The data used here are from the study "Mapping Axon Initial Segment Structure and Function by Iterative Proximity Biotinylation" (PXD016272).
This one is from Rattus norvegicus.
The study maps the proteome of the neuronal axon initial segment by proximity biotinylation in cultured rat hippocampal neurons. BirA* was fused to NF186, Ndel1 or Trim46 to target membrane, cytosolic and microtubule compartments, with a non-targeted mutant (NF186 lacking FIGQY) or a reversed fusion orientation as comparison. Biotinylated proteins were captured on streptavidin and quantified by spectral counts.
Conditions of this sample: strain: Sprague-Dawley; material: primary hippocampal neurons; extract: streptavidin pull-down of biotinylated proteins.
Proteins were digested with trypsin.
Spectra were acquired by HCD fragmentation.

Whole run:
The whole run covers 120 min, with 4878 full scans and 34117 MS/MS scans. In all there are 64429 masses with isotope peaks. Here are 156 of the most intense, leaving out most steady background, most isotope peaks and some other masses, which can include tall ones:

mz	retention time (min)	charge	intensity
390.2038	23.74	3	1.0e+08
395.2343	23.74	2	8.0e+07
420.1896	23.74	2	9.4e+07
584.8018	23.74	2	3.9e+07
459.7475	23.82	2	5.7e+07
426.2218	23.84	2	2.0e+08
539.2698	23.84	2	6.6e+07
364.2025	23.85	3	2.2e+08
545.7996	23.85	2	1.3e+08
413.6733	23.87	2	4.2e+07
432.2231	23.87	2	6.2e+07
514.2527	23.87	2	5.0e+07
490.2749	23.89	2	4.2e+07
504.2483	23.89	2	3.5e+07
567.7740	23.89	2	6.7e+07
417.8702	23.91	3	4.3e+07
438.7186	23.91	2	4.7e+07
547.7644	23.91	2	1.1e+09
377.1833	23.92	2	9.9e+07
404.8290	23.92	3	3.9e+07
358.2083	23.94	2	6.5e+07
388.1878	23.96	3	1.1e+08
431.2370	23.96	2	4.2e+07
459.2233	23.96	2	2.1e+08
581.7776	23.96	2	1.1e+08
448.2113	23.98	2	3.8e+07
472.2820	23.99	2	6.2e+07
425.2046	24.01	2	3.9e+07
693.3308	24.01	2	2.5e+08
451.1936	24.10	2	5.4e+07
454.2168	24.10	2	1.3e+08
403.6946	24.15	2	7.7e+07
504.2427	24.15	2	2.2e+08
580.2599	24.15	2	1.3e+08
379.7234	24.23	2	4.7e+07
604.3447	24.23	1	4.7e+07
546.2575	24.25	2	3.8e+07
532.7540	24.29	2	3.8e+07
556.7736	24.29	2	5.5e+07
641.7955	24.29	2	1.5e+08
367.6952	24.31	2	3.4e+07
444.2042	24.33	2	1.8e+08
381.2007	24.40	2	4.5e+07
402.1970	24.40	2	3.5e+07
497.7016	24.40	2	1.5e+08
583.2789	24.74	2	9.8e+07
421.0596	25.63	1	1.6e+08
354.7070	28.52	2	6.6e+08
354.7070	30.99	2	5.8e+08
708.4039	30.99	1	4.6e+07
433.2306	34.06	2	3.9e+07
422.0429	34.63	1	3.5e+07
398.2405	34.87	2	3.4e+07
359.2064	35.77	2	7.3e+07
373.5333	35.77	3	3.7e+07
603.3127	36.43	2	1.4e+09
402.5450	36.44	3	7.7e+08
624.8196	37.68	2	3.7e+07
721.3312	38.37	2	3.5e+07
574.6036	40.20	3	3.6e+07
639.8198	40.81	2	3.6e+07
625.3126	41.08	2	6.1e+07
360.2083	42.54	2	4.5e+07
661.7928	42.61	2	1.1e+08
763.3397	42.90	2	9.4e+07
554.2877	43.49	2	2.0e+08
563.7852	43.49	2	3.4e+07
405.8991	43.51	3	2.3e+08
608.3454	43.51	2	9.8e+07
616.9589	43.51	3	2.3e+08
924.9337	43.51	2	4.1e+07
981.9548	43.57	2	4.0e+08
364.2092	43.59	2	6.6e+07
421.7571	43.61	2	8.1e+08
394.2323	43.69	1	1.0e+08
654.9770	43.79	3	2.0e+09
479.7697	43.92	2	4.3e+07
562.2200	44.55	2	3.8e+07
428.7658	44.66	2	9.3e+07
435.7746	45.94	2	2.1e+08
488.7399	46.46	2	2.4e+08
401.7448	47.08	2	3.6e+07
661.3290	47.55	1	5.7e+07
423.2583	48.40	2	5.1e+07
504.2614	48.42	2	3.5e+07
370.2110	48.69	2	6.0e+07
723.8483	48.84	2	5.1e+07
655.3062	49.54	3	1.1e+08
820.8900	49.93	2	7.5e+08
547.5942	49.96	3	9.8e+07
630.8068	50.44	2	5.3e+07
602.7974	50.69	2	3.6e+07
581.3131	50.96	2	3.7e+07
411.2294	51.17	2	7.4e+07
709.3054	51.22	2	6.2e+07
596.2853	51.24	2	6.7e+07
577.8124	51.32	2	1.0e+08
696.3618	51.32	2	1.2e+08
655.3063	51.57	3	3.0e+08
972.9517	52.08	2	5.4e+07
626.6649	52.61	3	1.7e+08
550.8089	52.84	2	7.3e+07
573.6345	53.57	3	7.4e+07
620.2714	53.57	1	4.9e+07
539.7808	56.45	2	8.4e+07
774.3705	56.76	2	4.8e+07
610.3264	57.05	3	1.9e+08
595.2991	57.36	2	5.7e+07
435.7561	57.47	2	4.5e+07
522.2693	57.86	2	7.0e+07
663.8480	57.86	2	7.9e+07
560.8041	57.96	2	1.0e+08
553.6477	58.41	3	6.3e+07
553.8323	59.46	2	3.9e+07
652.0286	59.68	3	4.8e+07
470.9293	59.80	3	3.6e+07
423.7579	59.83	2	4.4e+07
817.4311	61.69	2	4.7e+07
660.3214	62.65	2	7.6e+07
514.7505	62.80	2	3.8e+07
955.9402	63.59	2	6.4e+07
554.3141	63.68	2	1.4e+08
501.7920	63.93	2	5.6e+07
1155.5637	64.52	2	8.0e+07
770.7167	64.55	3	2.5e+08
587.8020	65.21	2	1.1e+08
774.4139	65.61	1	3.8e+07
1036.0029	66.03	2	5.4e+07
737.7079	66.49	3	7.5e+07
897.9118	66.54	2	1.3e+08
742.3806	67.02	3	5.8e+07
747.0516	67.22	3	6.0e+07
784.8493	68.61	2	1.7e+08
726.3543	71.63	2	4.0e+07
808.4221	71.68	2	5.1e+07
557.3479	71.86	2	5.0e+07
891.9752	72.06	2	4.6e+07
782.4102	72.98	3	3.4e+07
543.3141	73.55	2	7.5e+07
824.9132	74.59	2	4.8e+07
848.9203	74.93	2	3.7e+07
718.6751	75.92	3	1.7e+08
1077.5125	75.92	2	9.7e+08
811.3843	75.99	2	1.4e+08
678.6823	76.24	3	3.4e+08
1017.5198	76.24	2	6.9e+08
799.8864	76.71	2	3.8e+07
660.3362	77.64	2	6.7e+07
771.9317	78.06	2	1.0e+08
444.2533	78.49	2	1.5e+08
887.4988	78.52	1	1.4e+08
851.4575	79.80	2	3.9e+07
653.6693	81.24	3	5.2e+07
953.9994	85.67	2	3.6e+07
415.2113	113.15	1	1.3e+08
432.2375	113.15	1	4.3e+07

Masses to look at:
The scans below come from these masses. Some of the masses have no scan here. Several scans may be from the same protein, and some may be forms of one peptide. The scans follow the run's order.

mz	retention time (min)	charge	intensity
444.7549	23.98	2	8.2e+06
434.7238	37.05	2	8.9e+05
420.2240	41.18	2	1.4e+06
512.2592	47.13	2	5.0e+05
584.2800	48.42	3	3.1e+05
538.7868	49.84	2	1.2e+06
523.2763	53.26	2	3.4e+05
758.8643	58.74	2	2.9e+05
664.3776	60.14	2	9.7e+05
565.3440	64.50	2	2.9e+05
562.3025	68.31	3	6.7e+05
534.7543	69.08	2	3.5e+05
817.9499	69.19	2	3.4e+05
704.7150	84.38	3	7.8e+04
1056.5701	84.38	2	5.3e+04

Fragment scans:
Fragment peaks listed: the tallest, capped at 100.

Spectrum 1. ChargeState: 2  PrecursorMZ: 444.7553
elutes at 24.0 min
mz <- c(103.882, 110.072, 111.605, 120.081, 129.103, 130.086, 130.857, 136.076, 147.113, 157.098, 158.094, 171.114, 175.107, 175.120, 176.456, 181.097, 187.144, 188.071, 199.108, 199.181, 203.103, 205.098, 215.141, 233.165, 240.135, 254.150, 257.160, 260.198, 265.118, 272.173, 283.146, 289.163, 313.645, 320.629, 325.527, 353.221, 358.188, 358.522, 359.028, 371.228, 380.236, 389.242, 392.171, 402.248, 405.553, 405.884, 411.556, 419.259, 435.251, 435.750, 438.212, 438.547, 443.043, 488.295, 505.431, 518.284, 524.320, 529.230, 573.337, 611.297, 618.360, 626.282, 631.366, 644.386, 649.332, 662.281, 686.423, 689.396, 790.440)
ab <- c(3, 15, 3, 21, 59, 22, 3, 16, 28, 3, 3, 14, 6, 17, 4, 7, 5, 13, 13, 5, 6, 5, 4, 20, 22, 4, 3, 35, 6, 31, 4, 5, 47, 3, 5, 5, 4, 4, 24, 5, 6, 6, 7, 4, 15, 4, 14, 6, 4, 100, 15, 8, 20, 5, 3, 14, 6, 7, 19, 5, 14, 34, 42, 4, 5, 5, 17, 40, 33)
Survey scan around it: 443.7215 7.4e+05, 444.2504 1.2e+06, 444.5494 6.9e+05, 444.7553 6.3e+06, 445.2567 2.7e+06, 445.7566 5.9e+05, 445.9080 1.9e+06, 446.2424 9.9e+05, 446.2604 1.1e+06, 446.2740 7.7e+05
Annotation: 129.103 (y1-H2O), 130.086 (y1-NH3), 147.113 (y1), 240.135 (b2-H2O), 260.198 (y2), 353.221 (b3-H2O), 371.228 (b3), 380.236 (y6²⁺), 389.242 (y3), 435.750 (parent-H2O²⁺), 518.284 (y4), 631.366 (y5)
Possible sequences: {"EKLEELK": "90%"}

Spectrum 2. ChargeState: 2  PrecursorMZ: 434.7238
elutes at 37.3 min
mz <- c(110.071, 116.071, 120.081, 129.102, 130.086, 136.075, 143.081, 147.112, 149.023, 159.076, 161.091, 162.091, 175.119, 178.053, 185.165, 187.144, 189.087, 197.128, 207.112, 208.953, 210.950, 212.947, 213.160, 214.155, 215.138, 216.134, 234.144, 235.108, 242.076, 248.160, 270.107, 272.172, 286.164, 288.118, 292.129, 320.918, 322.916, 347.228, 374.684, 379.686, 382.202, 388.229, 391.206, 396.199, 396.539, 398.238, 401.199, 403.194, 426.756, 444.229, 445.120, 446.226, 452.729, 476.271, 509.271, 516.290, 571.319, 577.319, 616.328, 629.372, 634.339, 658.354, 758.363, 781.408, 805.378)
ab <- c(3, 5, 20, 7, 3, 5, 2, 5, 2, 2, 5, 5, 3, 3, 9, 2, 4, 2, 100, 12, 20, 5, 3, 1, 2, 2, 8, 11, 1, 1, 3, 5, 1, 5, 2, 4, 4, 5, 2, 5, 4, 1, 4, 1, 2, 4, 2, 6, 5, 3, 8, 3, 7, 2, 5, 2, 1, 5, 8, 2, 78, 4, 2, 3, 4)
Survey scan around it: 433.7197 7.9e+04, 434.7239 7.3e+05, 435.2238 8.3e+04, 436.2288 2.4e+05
Annotation: 120.081 (immonium F), 129.102 (y1-H2O), 130.086 (y1-NH3), 147.112 (y1), 159.076 (internal-GT), 207.112 (a2), 216.134 (y2-H2O), 234.144 (y2), 235.108 (b2), 270.107 (internal-GTE-H2O), 288.118 (internal-GTE), 292.129 (b3), 347.228 (y3), 382.202 (y7-H2O²⁺), 391.206 (y7²⁺), 401.199 (internal-GTEL), 476.271 (y4), 577.319 (y5), 616.328 (y6-H2O), 634.339 (y6), 781.408 (y7)
Possible sequences: {"SFGTELSK": "99%"}
Protein: V-type proton ATPase subunit (Atp6v0d1, Q5M7T6)

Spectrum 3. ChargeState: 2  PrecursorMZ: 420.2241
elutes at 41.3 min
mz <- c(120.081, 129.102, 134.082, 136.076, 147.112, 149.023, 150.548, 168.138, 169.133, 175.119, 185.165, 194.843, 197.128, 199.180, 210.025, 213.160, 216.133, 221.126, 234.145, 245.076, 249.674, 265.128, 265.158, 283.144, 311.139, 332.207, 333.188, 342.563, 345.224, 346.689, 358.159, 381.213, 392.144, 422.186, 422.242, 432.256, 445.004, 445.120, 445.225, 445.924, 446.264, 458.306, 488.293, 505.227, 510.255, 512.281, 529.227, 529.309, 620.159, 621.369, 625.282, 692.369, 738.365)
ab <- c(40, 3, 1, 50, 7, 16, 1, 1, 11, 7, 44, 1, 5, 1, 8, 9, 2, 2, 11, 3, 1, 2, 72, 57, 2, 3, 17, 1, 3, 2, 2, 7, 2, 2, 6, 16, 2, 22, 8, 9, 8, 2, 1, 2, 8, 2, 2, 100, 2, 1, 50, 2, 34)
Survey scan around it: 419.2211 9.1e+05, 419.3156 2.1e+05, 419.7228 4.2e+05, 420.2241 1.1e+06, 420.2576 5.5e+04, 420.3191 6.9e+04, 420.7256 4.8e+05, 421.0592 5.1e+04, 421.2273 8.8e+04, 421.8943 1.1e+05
Annotation: 120.081 (immonium F), 136.076 (immonium Y), 169.133 (internal-PV-CO), 175.119 (y1), 197.128 (internal-PV), 265.158 (y5²⁺), 283.144 (a2), 311.139 (b2), 333.188 (y3), 346.689 (y6²⁺), 432.256 (y4), 512.281 (y5-NH3), 529.309 (y5), 692.369 (y6)
Possible sequences: {"FYPVSAR": "99%"}
Protein: V-type proton ATPase subunit S1 (Atp6ap1, O54715)

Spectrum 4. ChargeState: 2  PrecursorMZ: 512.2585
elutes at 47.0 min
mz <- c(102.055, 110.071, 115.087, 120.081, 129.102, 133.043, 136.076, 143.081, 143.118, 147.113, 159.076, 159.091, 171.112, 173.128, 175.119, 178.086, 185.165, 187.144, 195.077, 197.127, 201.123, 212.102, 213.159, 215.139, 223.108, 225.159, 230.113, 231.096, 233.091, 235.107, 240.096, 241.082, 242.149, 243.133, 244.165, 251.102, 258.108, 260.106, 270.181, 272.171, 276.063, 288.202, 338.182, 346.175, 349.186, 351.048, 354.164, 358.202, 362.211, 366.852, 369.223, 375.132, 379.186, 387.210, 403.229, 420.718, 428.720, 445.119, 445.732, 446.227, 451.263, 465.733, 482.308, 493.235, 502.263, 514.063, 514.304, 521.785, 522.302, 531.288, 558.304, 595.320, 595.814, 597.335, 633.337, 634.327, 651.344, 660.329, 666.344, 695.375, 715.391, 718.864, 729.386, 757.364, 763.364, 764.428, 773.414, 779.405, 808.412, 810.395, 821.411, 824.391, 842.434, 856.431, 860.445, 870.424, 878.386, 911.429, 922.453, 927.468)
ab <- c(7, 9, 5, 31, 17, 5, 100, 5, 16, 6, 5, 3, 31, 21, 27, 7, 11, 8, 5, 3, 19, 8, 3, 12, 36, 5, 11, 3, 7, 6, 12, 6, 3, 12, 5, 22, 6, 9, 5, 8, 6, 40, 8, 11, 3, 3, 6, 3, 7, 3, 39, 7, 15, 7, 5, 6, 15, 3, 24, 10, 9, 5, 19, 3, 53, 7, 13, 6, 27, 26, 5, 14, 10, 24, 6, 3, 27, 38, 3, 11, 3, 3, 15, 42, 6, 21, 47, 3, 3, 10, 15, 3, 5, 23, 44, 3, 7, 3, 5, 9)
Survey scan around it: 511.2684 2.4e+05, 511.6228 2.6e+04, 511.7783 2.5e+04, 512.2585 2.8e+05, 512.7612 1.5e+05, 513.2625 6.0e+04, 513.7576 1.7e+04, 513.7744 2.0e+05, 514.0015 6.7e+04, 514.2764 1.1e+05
Annotation: 102.055 (immonium E), 136.076 (immonium Y), 175.119 (y1), 223.108 (a2), 233.091 (b2-H2O), 251.102 (b2), 288.202 (y2), 346.175 (b3-H2O), 387.210 (y6²⁺), 403.229 (y3), 531.288 (y4), 660.329 (y5), 773.414 (y6), 842.434 (y7-H2O), 860.445 (y7)
Possible sequences: {"YSLEQDIR": "99%"}
Protein: Epidermal growth factor receptor substrate 15-like 1 (Eps15l1, A0A8I6A726)

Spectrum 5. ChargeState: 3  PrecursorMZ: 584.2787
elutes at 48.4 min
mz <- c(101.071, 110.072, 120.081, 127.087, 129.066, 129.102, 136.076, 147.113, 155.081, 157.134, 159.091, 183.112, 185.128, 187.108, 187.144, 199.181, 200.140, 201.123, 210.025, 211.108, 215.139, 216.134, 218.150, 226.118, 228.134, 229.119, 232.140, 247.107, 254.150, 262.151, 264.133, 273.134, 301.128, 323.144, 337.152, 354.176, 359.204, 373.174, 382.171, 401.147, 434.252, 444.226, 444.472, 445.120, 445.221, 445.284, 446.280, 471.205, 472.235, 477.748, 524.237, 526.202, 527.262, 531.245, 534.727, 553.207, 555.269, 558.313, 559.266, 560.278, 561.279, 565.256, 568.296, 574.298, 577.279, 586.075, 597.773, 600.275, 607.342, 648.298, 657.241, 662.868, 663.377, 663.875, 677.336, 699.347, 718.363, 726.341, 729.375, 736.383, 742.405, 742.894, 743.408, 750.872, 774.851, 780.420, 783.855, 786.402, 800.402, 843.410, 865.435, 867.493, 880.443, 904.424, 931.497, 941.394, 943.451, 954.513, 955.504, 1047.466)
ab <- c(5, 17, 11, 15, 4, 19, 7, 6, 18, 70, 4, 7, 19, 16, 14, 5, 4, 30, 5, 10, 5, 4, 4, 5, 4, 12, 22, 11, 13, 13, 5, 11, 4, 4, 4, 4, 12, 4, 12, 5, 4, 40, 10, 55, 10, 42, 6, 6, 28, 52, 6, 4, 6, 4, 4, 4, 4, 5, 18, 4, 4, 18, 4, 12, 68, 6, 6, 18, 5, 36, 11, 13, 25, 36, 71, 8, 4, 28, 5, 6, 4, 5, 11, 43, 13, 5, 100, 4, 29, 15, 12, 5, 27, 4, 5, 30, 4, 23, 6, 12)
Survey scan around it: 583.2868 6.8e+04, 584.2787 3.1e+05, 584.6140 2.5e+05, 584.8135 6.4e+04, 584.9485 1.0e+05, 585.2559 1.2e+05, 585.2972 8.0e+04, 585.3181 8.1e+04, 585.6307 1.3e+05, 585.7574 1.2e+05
Annotation: 120.081 (immonium F), 157.134 (a2), 185.128 (b2), 232.140 (y2), 373.174 (internal-DGVT), 524.237 (y10²⁺), 531.245 (y5), 597.773 (y11²⁺), 648.298 (y12²⁺), 726.341 (y14²⁺), 774.851 (y15-H2O²⁺), 783.855 (y15²⁺), 1047.466 (y10)
Possible sequences: {"AIDGVTFSEGDKSPDGR": "99%"}
Protein: Neural cell adhesion molecule 2 (Ncam2, Q6RKB3)

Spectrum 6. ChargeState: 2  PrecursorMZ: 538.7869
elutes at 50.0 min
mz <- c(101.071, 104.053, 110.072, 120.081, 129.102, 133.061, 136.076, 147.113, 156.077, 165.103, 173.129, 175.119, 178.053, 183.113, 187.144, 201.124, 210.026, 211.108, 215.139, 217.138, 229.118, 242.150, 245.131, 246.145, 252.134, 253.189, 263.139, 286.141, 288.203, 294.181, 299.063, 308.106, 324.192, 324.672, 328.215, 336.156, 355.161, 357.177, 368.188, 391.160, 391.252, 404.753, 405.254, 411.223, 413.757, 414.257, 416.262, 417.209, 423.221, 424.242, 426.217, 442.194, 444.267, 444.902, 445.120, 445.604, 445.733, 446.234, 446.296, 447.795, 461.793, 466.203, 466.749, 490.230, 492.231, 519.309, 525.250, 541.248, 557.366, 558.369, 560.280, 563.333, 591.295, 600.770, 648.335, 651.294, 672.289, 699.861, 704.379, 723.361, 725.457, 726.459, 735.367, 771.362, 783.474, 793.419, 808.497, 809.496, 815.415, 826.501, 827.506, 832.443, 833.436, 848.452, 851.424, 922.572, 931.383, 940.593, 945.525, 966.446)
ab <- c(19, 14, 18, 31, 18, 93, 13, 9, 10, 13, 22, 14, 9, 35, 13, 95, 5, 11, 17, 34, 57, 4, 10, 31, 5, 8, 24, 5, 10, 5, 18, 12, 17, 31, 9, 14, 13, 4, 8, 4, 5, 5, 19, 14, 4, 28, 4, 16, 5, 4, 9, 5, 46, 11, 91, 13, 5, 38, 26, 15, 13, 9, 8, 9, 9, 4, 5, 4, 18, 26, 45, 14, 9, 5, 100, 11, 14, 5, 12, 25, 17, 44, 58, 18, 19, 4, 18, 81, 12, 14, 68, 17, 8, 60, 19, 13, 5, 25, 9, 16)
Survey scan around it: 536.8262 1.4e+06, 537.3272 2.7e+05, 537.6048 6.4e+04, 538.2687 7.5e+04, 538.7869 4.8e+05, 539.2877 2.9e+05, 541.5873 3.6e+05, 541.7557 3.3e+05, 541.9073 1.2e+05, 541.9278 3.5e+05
Annotation: 101.071 (immonium Q), 120.081 (immonium F), 129.102 (y1-H2O), 147.113 (y1), 201.124 (a2), 211.108 (b2-H2O), 229.118 (b2), 294.181 (y2), 324.192 (b3-H2O), 324.672 (y5²⁺), 355.161 (internal-PQE), 368.188 (y6²⁺), 411.223 (b4-H2O), 423.221 (y3), 442.194 (internal-SPQE), 648.335 (y5), 735.367 (y6), 848.452 (y7)
Possible sequences: {"EVLSPQEFK": "98%"}
Protein: Neural cell adhesion molecule 2 (Ncam2, Q6RKB3)
Apparently also in the isolation window: MLQLVEESK/2 at m/z 538.79, with 245.131 (b2), 492.231 (y4), 591.295 (y5), 704.379 (y6), 832.443 (y7), 945.525 (y8)

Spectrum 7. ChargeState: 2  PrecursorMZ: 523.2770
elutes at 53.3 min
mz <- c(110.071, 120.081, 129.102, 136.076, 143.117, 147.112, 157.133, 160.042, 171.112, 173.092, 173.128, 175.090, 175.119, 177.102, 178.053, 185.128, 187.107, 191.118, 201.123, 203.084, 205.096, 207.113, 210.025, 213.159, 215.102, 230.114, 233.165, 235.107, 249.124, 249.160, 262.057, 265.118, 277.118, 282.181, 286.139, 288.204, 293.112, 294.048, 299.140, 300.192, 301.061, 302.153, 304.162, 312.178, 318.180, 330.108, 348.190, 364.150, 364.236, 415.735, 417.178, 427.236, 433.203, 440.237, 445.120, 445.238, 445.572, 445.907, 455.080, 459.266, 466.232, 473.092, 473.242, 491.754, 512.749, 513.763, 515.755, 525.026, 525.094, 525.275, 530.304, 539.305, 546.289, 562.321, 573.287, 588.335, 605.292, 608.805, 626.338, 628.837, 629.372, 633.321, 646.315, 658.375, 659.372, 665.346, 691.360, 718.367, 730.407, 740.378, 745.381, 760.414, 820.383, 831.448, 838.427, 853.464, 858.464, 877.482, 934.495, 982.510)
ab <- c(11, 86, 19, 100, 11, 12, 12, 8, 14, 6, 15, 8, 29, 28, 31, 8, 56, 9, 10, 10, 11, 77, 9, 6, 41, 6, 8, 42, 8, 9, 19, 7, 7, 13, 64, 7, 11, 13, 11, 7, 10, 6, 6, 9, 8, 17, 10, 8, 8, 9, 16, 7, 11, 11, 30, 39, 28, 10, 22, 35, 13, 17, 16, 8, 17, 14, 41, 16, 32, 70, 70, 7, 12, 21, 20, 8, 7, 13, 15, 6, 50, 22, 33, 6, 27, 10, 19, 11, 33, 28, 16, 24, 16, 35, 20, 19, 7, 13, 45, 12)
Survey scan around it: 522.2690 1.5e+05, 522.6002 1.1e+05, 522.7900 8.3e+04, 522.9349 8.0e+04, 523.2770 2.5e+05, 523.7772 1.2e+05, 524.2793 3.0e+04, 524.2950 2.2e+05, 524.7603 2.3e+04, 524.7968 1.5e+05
Annotation: 175.119 (y1), 187.107 (a2), 215.102 (b2), 286.139 (b3), 302.153 (internal-VAM), 417.178 (b4), 459.266 (y5), 530.304 (y6), 629.372 (y7), 760.414 (y8), 831.448 (y9)
Possible sequences: {"DVAMVAGGLGR": "99%"}
Protein: V-type proton ATPase subunit S1 (Atp6ap1, O54715)
Apparently also in the isolation window: AYIAYELNSVQHR/3 at m/z 521.94, with 235.107 (b2), 312.178 (y2), 348.190 (b3), 440.237 (y3), 539.305 (y4), 626.338 (y5), 740.378 (y6), 853.464 (y7), 982.510 (y8)

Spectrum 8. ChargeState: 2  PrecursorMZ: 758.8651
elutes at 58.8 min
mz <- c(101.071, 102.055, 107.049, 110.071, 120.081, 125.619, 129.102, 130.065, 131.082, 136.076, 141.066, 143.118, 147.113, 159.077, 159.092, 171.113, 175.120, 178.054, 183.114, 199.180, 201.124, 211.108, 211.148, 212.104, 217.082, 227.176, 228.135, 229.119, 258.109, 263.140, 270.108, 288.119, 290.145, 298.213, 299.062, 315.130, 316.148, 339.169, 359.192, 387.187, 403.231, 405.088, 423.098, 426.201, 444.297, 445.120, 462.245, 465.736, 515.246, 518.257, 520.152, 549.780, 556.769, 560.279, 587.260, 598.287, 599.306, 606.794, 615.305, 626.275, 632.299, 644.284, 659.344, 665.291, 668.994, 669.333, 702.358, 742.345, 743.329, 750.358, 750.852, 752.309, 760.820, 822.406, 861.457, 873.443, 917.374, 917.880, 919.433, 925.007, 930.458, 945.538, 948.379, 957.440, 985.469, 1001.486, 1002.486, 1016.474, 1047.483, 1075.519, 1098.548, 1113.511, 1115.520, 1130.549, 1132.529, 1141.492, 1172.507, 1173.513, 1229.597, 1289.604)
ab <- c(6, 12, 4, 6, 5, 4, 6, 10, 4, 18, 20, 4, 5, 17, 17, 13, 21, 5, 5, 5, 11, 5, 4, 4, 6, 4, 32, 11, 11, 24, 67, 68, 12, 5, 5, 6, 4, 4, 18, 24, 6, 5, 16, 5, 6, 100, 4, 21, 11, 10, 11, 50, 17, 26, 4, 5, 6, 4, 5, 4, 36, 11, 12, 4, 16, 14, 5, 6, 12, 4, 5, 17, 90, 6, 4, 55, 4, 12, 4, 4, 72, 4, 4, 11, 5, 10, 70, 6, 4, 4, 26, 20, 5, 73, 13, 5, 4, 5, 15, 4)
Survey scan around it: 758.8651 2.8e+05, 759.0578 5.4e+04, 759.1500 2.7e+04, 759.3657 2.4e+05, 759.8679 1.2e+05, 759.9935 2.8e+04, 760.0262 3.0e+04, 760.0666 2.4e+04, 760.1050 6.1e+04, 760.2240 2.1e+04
Annotation: 101.071 (immonium Q), 102.055 (immonium E), 131.082 (a2), 141.066 (b2-H2O), 159.077 (b2), 175.120 (y1), 270.108 (b3-H2O), 288.119 (b3), 290.145 (y2), 316.148 (internal-SEV), 359.192 (a4), 387.187 (b4), 403.231 (y3), 515.246 (b5), 518.257 (y4), 556.769 (y9-H2O²⁺), 606.794 (y10-NH3²⁺), 615.305 (y10²⁺), 626.275 (b6-H2O), 632.299 (y5), 644.284 (b6), 742.345 (y6-H2O), 743.329 (y6-NH3), 750.358 (parent-NH3²⁺), 873.443 (y7), 985.469 (y8-NH3), 1002.486 (y8), 1113.511 (y9-NH3), 1130.549 (y9), 1229.597 (y10)
Possible sequences: {"ASEVQELQNDLDR": "99%"}
Protein: Epidermal growth factor receptor substrate 15-like 1 (Eps15l1, A0A8I6A726)

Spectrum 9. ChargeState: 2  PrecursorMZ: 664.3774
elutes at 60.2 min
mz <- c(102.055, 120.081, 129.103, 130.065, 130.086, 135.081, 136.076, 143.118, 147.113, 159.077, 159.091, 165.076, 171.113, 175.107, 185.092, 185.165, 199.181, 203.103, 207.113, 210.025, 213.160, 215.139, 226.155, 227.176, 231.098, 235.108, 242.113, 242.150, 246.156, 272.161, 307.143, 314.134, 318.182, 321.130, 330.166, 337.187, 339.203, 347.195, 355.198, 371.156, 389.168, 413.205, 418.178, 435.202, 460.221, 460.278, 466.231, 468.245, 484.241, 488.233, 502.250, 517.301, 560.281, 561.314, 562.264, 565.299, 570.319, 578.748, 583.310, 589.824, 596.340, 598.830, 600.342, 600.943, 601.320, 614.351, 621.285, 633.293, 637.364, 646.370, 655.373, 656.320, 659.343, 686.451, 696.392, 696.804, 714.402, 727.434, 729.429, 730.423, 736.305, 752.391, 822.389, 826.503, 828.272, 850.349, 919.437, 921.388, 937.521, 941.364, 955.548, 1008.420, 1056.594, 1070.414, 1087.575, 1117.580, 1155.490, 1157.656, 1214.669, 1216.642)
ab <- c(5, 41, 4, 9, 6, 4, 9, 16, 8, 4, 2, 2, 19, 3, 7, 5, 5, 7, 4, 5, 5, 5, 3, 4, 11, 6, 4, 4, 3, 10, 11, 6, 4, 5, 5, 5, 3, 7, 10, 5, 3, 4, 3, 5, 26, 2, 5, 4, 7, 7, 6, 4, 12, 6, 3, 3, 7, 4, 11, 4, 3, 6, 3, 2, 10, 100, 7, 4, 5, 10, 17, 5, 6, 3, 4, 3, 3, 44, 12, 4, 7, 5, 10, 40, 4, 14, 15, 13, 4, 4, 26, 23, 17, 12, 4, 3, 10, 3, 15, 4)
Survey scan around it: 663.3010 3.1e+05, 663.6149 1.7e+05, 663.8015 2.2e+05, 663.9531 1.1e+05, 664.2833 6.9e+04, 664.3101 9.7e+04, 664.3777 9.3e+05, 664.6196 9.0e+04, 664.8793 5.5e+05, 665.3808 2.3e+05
Annotation: 102.055 (immonium E), 129.103 (y1-H2O), 130.086 (y1-NH3), 147.113 (y1), 199.181 (a2), 227.176 (b2), 355.198 (y3-H2O), 484.241 (y4-H2O), 502.250 (y4), 598.830 (y11-H2O²⁺), 655.373 (parent-H2O²⁺), 826.503 (b8), 955.548 (b9), 1214.669 (y11)
Possible sequences: {"LISAEIKAEPEK": "90%"}
Protein: Serine/threonine-protein kinase 33 (Stk33, D4A165)
Apparently also in the isolation window: GLFSANDWQC[Carbamidomethyl]K/2 at m/z 663.30, with 171.113 (b2), 307.143 (y2), 318.182 (b3), 435.202 (y3), 621.285 (y4), 736.305 (y5), 850.349 (y6), 921.388 (y7), 1008.420 (y8), 1155.490 (y9)

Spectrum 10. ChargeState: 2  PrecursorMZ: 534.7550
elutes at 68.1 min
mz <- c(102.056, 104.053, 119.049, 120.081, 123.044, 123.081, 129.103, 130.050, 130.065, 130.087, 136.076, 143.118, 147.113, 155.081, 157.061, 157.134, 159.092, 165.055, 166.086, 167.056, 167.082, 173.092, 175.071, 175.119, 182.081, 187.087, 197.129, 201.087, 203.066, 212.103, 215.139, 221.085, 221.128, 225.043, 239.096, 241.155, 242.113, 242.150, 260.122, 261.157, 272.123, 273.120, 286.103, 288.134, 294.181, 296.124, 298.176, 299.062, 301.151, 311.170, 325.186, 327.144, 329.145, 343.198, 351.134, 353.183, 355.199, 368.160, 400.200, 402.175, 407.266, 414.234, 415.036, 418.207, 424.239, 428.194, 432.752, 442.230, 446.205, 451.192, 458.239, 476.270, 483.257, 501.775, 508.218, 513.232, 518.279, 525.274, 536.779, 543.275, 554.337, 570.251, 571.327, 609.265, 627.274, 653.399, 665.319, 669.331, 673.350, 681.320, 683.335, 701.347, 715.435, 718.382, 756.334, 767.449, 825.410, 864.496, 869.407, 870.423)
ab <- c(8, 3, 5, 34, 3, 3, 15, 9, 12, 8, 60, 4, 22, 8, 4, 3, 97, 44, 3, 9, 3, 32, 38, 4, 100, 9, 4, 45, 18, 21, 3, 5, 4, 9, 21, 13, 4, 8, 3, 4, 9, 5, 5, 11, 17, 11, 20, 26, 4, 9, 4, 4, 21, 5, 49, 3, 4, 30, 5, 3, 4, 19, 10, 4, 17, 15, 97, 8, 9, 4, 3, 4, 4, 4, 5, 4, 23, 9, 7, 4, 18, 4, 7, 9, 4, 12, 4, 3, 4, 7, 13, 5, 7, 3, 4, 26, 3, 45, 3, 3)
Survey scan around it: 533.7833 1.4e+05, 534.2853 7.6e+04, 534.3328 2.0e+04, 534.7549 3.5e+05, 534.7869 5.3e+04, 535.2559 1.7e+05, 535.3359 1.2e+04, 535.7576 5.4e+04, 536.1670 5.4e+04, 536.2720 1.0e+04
Annotation: 102.056 (immonium E), 104.053 (immonium M), 120.081 (immonium F), 129.103 (y1-H2O), 130.087 (y1-NH3), 147.113 (y1), 155.081 (b2-H2O), 173.092 (b2), 261.157 (y4²⁺), 294.181 (y2), 407.266 (y3)
Possible sequences: {"TAEDMNLFK": "65%"}
Protein: Acyl-CoA 6-desaturase (Fads2, Q9Z122), if the peptide is right
Apparently also in the isolation window: DSPNVFLFK/2 at m/z 533.78, with 203.066 (b2), 513.232 (b5), 554.337 (y4), 653.399 (y5), 767.449 (y6), 864.496 (y7)

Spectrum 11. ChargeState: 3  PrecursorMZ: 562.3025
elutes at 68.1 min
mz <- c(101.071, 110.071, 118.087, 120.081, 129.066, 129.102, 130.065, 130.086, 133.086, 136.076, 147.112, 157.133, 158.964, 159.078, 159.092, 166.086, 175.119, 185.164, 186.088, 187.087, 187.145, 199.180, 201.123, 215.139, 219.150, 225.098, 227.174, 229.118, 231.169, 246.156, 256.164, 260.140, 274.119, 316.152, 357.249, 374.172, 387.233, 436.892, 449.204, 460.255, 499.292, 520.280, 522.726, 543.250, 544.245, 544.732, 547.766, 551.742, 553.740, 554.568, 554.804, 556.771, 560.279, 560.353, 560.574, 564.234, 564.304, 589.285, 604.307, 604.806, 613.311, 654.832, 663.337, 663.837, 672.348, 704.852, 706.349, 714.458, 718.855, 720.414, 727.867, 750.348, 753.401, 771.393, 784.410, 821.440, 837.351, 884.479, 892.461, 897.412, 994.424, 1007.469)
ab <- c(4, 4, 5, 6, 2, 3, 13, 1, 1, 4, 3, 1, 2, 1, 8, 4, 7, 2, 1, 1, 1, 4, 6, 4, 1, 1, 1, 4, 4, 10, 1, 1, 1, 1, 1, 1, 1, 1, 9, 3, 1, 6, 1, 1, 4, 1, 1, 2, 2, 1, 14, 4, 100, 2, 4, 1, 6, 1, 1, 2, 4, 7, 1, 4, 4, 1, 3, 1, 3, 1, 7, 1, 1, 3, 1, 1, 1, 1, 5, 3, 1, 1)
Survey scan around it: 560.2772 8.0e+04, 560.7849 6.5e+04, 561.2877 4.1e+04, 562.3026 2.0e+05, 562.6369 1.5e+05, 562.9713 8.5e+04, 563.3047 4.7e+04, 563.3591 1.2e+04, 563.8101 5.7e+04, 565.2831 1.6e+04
Annotation: 101.071 (immonium Q), 110.071 (immonium H), 118.087 (y1), 120.081 (immonium F), 231.169 (y2), 547.766 (b10-H2O²⁺), 556.771 (b10²⁺), 604.307 (b11-H2O²⁺), 604.806 (b11-NH3²⁺), 613.311 (b11²⁺), 654.832 (b12-H2O²⁺), 663.837 (b12²⁺), 718.855 (b13-H2O²⁺), 727.867 (b13²⁺), 784.410 (b14²⁺)
Possible sequences: {"FDDHKGPTITLTQIV": "90%"}
Protein: a variant or close relative of V-type proton ATPase subunit S1 (Atp6ap1, O54715)

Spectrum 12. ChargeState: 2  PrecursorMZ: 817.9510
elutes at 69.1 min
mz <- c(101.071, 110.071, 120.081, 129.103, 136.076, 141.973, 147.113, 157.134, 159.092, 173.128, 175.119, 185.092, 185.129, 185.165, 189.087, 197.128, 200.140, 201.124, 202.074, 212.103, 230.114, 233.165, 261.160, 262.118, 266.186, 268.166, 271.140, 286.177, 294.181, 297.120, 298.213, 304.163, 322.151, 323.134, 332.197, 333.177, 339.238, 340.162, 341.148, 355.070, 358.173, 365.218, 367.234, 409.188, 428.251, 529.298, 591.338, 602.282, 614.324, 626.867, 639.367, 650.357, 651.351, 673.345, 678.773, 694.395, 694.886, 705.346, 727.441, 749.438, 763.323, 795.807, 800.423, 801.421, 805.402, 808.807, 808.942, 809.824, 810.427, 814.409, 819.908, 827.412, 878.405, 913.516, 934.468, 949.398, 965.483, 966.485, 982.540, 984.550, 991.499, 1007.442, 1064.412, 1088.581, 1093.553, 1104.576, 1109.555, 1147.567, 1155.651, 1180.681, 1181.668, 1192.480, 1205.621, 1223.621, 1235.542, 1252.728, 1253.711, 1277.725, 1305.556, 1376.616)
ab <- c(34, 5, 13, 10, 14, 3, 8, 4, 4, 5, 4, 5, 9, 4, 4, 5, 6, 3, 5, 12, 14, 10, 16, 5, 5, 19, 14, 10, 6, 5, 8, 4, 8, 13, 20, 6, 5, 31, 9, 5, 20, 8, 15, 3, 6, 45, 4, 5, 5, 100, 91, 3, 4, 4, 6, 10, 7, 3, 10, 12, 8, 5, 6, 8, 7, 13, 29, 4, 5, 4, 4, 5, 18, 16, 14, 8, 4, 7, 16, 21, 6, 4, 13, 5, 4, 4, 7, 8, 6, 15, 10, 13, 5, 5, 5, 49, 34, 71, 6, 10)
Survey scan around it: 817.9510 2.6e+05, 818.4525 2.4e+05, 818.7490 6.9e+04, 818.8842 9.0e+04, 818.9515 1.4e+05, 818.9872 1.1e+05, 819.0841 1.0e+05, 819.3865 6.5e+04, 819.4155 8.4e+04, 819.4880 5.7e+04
Annotation: 101.071 (a1), 129.103 (y1-H2O), 147.113 (y1), 159.092 (immonium W), 212.103 (b2-H2O), 230.114 (b2), 268.166 (internal-PVA), 294.181 (internal-PPV), 333.177 (y3), 340.162 (b3-H2O), 341.148 (b3-NH3), 358.173 (b3), 365.218 (internal-PPVA), 367.234 (internal-VPVA), 529.298 (y5), 639.367 (y12²⁺), 651.351 (b6), 694.395 (y13-H2O²⁺), 694.886 (y13-NH3²⁺), 727.441 (y7), 808.942 (parent-H2O²⁺), 913.516 (y8), 984.550 (y9), 1088.581 (b10-H2O), 1180.681 (y11), 1277.725 (y12)
Possible sequences: {"QTQPPVAWVVPVADK": "99%"}
Protein: Epidermal growth factor receptor substrate 15-like 1 (Eps15l1, A0A8I6A726)

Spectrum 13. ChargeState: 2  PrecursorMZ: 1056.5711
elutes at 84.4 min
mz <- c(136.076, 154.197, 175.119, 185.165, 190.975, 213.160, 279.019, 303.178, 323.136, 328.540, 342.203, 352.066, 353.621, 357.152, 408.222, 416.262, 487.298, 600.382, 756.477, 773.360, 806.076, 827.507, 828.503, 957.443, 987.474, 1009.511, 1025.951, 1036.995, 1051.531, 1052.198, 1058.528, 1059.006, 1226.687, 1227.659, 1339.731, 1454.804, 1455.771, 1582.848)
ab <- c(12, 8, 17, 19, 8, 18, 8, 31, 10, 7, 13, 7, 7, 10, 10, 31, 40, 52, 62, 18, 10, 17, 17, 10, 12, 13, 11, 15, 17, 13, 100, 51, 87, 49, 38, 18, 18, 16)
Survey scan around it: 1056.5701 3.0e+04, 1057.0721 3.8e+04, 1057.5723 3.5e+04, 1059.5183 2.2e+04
Annotation: 175.119 (y1), 185.165 (a2), 213.160 (b2), 303.178 (y2), 342.203 (b3), 416.262 (y3), 487.298 (y4), 600.382 (y5), 756.477 (y7), 773.360 (b7), 827.507 (y8), 828.503 (y8+i), 1226.687 (y12), 1454.804 (y14), 1582.848 (y15)
Possible sequences: {"VIESTQDLGNDLAGVLALQR": "99%"}
Protein: Spectrin beta chain, non-erythrocytic 2 (Sptbn2, Q9QWN8)

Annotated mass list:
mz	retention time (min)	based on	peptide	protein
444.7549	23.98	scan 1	EKLEELK	-
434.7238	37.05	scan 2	SFGTELSK	Atp6v0d1
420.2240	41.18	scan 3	FYPVSAR	Atp6ap1
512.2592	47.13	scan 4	YSLEQDIR	Eps15l1
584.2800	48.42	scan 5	AIDGVTFSEGDKSPDGR	Ncam2
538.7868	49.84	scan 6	EVLSPQEFK	Ncam2
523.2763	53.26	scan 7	DVAMVAGGLGR	Atp6ap1
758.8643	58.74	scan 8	ASEVQELQNDLDR	Eps15l1
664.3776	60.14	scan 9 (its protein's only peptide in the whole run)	LISAEIKAEPEK	Stk33 (rests on one peptide)
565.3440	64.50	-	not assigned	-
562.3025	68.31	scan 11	FDDHKGPTITLTQIV	a variant or close relative of Atp6ap1
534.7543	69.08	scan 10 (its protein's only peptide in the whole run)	TAEDMNLFK (uncertain)	Fads2, if the peptide is right (rests on one peptide)
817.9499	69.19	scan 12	QTQPPVAWVVPVADK	Eps15l1
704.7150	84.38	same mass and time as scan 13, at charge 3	VIESTQDLGNDLAGVLALQR	Sptbn2
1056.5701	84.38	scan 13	VIESTQDLGNDLAGVLALQR	Sptbn2

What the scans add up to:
- Scans 3, 7 and 11: 3 peptides of V-type proton ATPase subunit S1 (Atp6ap1, O54715) or of its close relatives.
- Scans 4, 8 and 12: 3 peptides of Epidermal growth factor receptor substrate 15-like 1 (Eps15l1, A0A8I6A726). These scans cover residues 262-276, 401-408 and 418-430 of its 925 residues.
- Scans 5 and 6: 2 peptides of Neural cell adhesion molecule 2 (Ncam2, Q6RKB3). These scans cover residues 119-127 and 337-353 of its 837 residues.